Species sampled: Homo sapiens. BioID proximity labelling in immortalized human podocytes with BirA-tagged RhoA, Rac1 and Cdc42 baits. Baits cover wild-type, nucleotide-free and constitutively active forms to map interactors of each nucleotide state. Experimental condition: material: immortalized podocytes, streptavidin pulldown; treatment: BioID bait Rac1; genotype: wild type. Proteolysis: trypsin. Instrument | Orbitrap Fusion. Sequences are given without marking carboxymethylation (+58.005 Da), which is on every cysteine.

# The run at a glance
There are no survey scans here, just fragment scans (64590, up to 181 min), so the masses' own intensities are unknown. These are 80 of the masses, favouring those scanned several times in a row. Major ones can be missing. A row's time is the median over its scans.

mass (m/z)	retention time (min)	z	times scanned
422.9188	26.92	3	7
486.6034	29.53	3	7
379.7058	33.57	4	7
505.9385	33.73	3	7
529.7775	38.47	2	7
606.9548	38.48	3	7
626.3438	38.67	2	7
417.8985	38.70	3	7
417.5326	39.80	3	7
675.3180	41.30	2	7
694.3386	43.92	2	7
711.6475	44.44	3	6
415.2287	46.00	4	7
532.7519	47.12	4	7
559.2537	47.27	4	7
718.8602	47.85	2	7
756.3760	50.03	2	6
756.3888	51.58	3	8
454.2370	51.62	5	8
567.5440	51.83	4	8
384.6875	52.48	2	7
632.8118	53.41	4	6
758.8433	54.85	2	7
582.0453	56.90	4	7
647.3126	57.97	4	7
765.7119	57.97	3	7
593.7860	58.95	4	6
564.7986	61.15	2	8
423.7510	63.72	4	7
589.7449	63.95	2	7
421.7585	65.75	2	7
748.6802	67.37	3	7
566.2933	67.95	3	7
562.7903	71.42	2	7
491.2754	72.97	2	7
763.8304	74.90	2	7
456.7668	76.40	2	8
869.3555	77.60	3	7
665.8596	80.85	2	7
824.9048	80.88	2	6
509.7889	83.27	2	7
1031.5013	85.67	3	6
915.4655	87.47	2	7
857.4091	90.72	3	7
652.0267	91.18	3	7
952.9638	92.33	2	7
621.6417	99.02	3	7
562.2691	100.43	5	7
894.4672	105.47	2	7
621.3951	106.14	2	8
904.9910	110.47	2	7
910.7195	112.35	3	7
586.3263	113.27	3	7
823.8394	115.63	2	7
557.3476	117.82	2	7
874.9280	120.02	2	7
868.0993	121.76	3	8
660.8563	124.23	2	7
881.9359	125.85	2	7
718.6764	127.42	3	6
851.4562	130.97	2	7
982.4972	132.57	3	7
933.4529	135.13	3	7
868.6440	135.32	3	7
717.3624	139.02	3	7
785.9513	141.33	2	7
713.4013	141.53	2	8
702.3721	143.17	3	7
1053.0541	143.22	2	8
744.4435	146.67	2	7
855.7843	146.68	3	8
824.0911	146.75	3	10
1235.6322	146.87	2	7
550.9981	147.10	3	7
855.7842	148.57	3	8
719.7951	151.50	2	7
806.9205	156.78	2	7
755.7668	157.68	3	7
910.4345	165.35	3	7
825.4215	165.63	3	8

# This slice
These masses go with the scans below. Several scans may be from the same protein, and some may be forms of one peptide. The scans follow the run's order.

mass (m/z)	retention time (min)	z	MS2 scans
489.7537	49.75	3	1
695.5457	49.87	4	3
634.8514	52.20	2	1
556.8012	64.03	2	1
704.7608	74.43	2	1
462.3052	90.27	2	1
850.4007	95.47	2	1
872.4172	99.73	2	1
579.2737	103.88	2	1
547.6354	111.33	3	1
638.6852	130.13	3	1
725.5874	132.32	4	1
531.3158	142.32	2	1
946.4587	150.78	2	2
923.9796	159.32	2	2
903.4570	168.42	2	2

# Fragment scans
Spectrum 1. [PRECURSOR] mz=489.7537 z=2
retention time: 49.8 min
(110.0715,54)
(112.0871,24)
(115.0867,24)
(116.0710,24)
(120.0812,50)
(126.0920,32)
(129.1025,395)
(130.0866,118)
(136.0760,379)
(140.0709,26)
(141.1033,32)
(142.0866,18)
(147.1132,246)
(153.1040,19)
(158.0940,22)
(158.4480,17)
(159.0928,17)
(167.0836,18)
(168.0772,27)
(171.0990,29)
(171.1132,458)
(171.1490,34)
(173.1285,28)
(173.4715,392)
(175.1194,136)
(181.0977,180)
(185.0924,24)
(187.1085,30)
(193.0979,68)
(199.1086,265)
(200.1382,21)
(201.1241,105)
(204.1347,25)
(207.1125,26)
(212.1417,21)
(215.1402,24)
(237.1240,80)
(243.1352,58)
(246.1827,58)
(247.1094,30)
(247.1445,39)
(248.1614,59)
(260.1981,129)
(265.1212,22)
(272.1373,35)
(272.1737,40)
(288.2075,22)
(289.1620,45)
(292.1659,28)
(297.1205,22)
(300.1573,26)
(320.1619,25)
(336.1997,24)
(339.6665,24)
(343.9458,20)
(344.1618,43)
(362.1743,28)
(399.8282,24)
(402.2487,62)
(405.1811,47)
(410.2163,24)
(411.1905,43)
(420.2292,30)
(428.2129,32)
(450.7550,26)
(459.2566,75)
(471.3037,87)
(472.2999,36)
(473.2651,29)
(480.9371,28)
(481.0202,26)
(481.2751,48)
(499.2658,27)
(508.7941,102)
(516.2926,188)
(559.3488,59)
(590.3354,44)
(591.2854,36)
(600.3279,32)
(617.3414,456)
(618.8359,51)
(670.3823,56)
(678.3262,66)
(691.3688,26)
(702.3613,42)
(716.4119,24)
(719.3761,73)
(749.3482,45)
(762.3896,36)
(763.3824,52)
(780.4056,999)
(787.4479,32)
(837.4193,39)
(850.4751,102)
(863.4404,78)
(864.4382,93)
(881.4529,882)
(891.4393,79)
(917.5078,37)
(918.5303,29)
Fragment matches: 175.1194: y1, 289.1620: y2, 402.2487: y3, 516.2926: y4, 617.3414: y5, 780.4056: y6, 881.4529: y7, 199.1086: b2, 362.1743: b3, 158.0940: y1-NH3, 272.1373: y2-NH3, 499.2658: y4-NH3, 762.3896: y6-H2O, 763.3824: y6-NH3, 863.4404: y7-H2O, 181.0977: b2-H2O, 344.1618: b3-H2O, 171.1132: a2, 237.1240: int. TY-CO, 247.1094: int. TY-H2O, 265.1212: int. TY, 112.0871: immonium R-NH3, 136.0760: immonium Y
Candidate: PTYTNLNR - 99%
Source protein: Tubulin alpha-1B chain (TUBA1B, P68363) (or a close relative)

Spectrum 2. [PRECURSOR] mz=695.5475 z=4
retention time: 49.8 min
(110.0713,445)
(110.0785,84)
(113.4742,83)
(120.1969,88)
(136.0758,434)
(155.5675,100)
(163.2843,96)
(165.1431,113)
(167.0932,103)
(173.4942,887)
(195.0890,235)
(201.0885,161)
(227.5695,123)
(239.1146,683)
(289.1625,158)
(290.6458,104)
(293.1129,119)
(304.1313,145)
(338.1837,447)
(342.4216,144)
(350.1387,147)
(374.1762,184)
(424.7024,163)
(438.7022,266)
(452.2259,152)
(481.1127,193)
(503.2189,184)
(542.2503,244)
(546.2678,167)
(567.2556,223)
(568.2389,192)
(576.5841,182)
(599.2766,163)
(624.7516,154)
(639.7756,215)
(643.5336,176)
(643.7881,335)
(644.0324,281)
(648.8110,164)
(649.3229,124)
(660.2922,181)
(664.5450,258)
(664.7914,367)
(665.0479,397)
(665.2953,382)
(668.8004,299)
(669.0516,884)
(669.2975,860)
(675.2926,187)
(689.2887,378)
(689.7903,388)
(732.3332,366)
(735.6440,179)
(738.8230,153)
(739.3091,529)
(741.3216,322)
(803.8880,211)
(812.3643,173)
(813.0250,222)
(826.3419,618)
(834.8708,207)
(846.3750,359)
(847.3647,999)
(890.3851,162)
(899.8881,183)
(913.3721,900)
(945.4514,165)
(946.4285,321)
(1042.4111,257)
Fragment matches: nothing assigned
Candidate: no reliable match

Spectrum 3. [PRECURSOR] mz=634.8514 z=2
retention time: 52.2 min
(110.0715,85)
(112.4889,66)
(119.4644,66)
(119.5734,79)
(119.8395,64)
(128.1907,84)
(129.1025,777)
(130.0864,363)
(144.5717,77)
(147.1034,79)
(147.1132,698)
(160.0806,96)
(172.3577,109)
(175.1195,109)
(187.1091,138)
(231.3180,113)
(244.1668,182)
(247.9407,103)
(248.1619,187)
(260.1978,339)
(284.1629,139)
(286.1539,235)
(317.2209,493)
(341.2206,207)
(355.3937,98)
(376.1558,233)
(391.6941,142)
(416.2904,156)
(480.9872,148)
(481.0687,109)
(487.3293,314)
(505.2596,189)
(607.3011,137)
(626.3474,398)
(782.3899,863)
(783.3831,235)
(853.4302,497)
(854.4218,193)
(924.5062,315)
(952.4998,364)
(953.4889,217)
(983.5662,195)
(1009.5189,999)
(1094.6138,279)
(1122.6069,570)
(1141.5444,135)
Fragment matches: 147.1132: y1, 260.1978: y2, 317.2209: y3, 416.2904: y4, 487.3293: y5, 983.5662: y10, 286.1539: b2, 782.3899: b7, 391.6941: b7^2, 853.4302: b8, 952.4998: b9, 1009.5189: b10, 505.2596: b10^2, 1122.6069: b11, 129.1025: y1-H2O, 130.0864: y1-NH3, 1094.6138: y11-H2O, 626.3474: parent-NH3^2, 341.2206: int. AVGL
Candidate: REPVGQDAVGLK - 99%
Source protein: Neurogenic locus notch homolog protein 2 (NOTCH2, Q04721)

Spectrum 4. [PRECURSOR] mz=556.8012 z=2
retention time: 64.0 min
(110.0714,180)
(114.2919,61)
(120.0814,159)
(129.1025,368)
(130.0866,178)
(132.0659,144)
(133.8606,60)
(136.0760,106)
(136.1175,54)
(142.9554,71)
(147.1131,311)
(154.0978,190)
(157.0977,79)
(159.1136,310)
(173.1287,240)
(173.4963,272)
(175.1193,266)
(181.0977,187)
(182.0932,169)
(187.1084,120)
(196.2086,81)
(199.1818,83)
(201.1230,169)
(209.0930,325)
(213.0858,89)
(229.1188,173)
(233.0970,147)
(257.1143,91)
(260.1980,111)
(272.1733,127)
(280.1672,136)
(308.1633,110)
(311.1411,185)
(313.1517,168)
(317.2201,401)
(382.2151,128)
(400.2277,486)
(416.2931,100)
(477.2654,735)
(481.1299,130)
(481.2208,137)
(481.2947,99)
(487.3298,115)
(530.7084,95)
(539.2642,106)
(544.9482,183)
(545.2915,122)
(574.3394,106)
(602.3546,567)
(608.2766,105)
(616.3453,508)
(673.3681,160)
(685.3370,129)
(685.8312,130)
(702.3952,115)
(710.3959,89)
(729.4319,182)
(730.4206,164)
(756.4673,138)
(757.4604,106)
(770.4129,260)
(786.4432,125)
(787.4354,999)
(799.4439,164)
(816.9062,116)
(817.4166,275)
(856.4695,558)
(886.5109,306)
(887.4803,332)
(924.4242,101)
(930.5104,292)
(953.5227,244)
Against scan 3, the neutral mass is about 156.10 Da lighter. The peaks in common include that scan's y1, y2, y3, y4 and y5.
Fragment matches: 147.1131: y1, 260.1980: y2, 317.2201: y3, 416.2931: y4, 487.3298: y5, 602.3546: y6, 730.4206: y7, 787.4354: y8, 886.5109: y9, 129.1025: y1-H2O, 130.0866: y1-NH3, 770.4129: y8-NH3, 209.0930: b2-H2O, 308.1633: b3-H2O, 608.2766: b6-H2O
Candidate: EPVGQDAVGLK - 99%
Source protein: Neurogenic locus notch homolog protein 2 (NOTCH2, Q04721)

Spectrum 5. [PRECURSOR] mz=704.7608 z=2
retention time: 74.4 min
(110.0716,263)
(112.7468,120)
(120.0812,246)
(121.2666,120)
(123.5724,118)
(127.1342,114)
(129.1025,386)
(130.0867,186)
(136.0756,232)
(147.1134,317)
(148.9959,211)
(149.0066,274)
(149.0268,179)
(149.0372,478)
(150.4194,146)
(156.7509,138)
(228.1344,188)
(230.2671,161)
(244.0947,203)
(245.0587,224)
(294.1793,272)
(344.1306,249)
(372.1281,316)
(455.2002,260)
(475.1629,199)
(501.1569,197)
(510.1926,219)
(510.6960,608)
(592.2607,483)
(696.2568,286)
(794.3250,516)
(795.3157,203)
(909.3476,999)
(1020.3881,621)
Fragment matches: 147.1134: y1, 294.1793: y2, 455.2002: y3, 592.2607: y4, 794.3250: y6, 909.3476: y7, 372.1281: b3, 129.1025: y1-H2O, 130.0867: y1-NH3, 1020.3881: y8-NH3, 510.1926: y8-H2O^2, 510.6960: y8-NH3^2, 245.0587: a2, 344.1306: a3, 696.2568: parent-NH3^2, 228.1344: int. VQ, 244.0947: int. QD, 110.0716: immonium H, 120.0812: immonium F
Candidate: [-17.0265]-QCVQDSDHCFK - 99%
Source protein: Neurogenic locus notch homolog protein 2 (NOTCH2, Q04721)

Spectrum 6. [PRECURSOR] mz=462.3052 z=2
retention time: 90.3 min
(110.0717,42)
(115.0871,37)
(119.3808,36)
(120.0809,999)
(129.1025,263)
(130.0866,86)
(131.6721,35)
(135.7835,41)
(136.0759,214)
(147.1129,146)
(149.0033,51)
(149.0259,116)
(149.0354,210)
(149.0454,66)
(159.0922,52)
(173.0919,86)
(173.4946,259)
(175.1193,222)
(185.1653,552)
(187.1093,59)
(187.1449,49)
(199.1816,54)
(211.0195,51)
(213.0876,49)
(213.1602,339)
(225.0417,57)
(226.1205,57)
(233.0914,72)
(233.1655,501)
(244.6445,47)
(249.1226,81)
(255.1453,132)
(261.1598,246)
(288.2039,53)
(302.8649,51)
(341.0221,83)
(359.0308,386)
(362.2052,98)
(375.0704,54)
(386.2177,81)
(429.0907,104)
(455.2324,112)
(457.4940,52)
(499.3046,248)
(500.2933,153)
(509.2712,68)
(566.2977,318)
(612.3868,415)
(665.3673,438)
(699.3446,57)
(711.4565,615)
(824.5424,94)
Fragment matches: 175.1193: y1, 386.2177: y3, 499.3046: y4, 612.3868: y5, 711.4565: y6, 824.5424: y7, 213.1602: b2, 255.1453: y2-NH3, 185.1653: a2
Candidate: VLVLLNPR - 99%
Source protein: Sphingosine kinase 1 (SPHK1, Q9NYA1)

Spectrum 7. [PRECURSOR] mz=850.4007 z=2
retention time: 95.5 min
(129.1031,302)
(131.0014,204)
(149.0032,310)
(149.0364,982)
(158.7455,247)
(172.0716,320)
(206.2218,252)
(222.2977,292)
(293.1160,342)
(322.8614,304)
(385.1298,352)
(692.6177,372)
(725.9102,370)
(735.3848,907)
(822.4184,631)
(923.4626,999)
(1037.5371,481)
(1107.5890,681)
Fragment matches: 735.3848: y6, 822.4184: y7, 923.4626: y8, 1107.5890: y10, 172.0716: b2, 293.1160: int. EY
Candidate: GNEYEALTSPQTSFR - 90%
Source protein: Erythroid membrane-associated protein (ERMAP, Q96PL5)

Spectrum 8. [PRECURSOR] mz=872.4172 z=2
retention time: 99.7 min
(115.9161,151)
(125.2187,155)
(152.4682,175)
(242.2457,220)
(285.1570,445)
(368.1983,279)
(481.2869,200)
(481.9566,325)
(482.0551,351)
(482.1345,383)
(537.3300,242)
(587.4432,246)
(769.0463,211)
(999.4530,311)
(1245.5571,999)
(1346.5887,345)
Fragment matches: 1245.5571: y11, 1346.5887: y12, 285.1570: b3
Candidate: IGNITPADAGTYYCVK - 60%
Source protein: Tyrosine-protein phosphatase non-receptor type substrate 1 (SIRPA, P78324), if the peptide is right

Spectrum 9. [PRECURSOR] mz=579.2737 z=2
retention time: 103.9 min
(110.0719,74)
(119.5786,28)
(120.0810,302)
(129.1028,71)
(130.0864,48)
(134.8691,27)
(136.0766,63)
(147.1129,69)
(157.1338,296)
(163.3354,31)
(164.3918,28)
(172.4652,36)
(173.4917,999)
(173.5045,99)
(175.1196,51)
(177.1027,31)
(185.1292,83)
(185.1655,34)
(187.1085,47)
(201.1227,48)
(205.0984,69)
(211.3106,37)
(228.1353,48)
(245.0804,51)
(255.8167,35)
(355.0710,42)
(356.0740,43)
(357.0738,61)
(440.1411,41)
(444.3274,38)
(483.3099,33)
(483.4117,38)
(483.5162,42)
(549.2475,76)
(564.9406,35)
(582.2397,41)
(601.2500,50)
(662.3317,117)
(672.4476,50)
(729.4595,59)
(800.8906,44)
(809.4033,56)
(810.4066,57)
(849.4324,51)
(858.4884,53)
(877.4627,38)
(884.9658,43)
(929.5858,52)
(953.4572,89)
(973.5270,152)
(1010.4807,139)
Fragment matches: 175.1196: y1, 549.2475: y4, 662.3317: y5, 809.4033: y6, 953.4572: y8, 1010.4807: y9, 205.0984: b2, 177.1027: a2, 120.0810: immonium F, 810.4066: y6 iso1
Candidate: FGGSFLNCVR - 99%
Source protein: Queuosine 5'-phosphate N-glycosylase/hydrolase (QNG1, Q5T6V5)

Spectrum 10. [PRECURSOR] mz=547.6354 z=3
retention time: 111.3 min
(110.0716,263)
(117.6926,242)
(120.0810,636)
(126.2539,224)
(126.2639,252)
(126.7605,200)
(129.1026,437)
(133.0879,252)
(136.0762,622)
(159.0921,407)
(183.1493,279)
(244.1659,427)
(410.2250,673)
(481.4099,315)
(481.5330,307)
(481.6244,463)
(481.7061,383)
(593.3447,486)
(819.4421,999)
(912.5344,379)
Fragment matches: 593.3447: y5, 819.4421: y7, 410.2250: y7^2, 110.0716: immonium H, 120.0810: immonium F, 159.0921: immonium W
Candidate: KHGSLWLPEGFTLR - 60%
Source protein: Neurogenic locus notch homolog protein 2 (NOTCH2, Q04721), if the peptide is right

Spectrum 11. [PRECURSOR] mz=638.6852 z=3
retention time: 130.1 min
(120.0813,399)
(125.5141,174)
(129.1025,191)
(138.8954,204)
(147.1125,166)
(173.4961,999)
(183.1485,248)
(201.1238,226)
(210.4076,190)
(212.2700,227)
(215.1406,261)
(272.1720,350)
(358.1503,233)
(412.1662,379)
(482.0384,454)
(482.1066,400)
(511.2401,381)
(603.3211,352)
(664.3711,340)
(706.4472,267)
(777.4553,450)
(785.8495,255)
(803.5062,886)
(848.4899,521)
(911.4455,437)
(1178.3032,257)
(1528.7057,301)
Fragment matches: 147.1125: y1, 706.4472: y6, 803.5062: y7, 412.1662: b3, 511.2401: b4, 911.4455: b8, 129.1025: y1-H2O
Candidate: CLHVVTEAVTPLGIYLK - 90%
Source protein: N-terminal kinase-like protein (SCYL1, Q96KG9)

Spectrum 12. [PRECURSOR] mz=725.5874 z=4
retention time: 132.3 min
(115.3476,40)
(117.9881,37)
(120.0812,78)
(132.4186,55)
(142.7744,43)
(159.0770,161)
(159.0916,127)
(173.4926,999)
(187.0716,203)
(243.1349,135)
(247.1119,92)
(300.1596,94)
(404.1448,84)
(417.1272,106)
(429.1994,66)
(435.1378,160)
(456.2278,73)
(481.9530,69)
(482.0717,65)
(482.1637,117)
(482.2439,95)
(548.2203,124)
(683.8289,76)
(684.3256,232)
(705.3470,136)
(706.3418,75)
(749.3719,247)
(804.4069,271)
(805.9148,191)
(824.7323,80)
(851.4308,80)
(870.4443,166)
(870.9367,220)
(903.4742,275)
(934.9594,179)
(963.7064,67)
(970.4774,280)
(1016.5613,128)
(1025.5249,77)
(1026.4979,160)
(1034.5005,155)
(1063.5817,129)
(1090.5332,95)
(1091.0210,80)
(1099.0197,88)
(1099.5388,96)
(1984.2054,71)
Fragment matches: 749.3719: y12^2, 805.9148: y13^2, 870.4443: y14^2, 934.9594: y15^2, 970.4774: y16^2, 1034.5005: y17^2, 1099.0197: y18^2, 187.0716: b2, 300.1596: b3, 429.1994: b4, 683.8289: y11-H2O^2, 684.3256: y11-NH3^2, 1090.5332: y18-NH3^2, 159.0770: a2
Candidate: DALECLEQAEEIIQQEHSDKEEVR - 90%
Source protein: Interferon-induced protein with tetratricopeptide repeats 5 (IFIT5, Q13325)

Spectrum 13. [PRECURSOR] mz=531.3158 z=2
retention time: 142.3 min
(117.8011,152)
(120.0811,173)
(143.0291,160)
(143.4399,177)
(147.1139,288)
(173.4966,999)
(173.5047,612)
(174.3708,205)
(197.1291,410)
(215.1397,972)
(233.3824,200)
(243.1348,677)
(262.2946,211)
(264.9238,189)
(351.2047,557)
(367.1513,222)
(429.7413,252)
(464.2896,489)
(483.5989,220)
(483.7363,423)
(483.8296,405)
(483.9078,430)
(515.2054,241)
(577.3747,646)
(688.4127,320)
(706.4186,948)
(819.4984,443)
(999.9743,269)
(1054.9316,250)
Fragment matches: 147.1139: y1, 351.2047: y3, 464.2896: y4, 577.3747: y5, 706.4186: y6, 819.4984: y7, 243.1348: b2, 688.4127: y6-H2O, 215.1397: a2, 120.0811: immonium F
Candidate: ELLELLGFK - 99%
Source protein: Glutathione S-transferase C-terminal domain-containing protein (GSTCD, Q8NEC7)

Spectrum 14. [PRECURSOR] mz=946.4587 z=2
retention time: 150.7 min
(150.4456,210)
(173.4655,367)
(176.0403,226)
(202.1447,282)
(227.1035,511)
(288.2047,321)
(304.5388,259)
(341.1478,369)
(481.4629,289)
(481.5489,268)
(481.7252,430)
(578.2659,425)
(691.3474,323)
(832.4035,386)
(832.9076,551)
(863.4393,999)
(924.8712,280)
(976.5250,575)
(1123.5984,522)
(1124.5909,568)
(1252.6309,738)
Fragment matches: 288.2047: y2, 578.2659: y4, 691.3474: y5, 863.4393: y7, 976.5250: y8, 1123.5984: y9, 1252.6309: y10, 832.4035: y14^2, 227.1035: int. PE, 341.1478: int. PEN, 832.9076: y14^2 iso1
Candidate: IDPENAEFLTALCELR - 99%
Source protein: Interferon-induced protein with tetratricopeptide repeats 5 (IFIT5, Q13325)

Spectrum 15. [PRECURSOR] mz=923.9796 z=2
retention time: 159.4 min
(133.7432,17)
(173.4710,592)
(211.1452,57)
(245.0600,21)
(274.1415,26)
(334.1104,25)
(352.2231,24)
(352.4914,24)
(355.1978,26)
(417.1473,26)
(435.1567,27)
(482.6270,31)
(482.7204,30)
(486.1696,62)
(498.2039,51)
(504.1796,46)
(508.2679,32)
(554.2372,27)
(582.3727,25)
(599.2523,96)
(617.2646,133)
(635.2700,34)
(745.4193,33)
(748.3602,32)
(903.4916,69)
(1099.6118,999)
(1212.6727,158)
Fragment matches: 508.2679: y3, 903.4916: y7, 1099.6118: y9, 1212.6727: y10, 334.1104: b3, 435.1567: b4, 635.2700: b6, 748.3602: b7, 245.0600: b2-H2O, 417.1473: b4-H2O, 504.1796: b5-H2O, 617.2646: b6-H2O, 211.1452: int. IP, 274.1415: int. TAT
Candidate: CTATSLIPVGPIQWFR - 90%
Source protein: Tyrosine-protein phosphatase non-receptor type substrate 1 (SIRPA, P78324)

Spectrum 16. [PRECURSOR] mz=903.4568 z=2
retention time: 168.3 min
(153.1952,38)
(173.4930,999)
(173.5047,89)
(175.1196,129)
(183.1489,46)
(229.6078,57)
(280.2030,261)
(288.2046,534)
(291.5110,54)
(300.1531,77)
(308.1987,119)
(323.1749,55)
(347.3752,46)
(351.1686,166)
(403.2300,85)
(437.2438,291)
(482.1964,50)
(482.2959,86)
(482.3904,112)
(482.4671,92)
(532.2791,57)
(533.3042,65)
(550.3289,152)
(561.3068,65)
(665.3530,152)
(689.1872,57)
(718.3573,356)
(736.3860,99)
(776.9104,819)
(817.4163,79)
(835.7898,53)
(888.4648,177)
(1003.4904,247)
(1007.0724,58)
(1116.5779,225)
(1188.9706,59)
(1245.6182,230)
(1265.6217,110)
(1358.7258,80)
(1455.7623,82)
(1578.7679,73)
Fragment matches: 175.1196: y1, 288.2046: y2, 403.2300: y3, 532.2791: y4, 718.3573: y5, 817.4163: y6, 888.4648: y7, 1003.4904: y8, 1116.5779: y9, 1245.6182: y10, 1455.7623: y12, 776.9104: y13^2, 351.1686: b4, 561.3068: b6, 323.1749: a4, 308.1987: int. PPI, 437.2438: int. PPIE, 550.3289: int. PPIEL, 665.3530: int. PPIELD
Candidate: [-17.0265]-QAAPPIELDAVWEDIR - 99%
Source protein: Pre-mRNA-processing factor 40 homolog A (PRPF40A, O75400)

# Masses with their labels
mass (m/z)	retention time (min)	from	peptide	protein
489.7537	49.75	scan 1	PTYTNLNR	TUBA1B (or a close relative)
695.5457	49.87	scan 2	unknown	-
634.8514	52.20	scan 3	REPVGQDAVGLK	NOTCH2
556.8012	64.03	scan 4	EPVGQDAVGLK	NOTCH2
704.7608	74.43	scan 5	[-17.0265]-QCVQDSDHCFK	NOTCH2
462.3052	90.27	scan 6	VLVLLNPR	SPHK1
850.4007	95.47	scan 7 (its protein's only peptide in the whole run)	GNEYEALTSPQTSFR	ERMAP (rests on one peptide)
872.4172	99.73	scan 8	IGNITPADAGTYYCVK (uncertain)	SIRPA, if the peptide is right
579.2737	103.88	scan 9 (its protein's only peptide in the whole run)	FGGSFLNCVR	QNG1 (rests on one peptide)
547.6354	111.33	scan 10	KHGSLWLPEGFTLR (uncertain)	NOTCH2, if the peptide is right
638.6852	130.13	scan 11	CLHVVTEAVTPLGIYLK	SCYL1
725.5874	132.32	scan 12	DALECLEQAEEIIQQEHSDKEEVR	IFIT5
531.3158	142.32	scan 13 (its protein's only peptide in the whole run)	ELLELLGFK	GSTCD (rests on one peptide)
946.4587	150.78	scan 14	IDPENAEFLTALCELR	IFIT5
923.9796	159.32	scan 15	CTATSLIPVGPIQWFR	SIRPA
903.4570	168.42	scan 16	[-17.0265]-QAAPPIELDAVWEDIR	PRPF40A

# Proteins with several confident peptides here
- Scans 3, 4 and 5: 3 peptides of Neurogenic locus notch homolog protein 2 (NOTCH2, Q04721). These scans cover residues 1631-1641 and 1727-1738 of its 2471 residues. Scan 10 may belong here too.
- Scans 12 and 14: 2 peptides of Interferon-induced protein with tetratricopeptide repeats 5 (IFIT5, Q13325). These scans cover residues 69-92 and 464-479 of its 482 residues.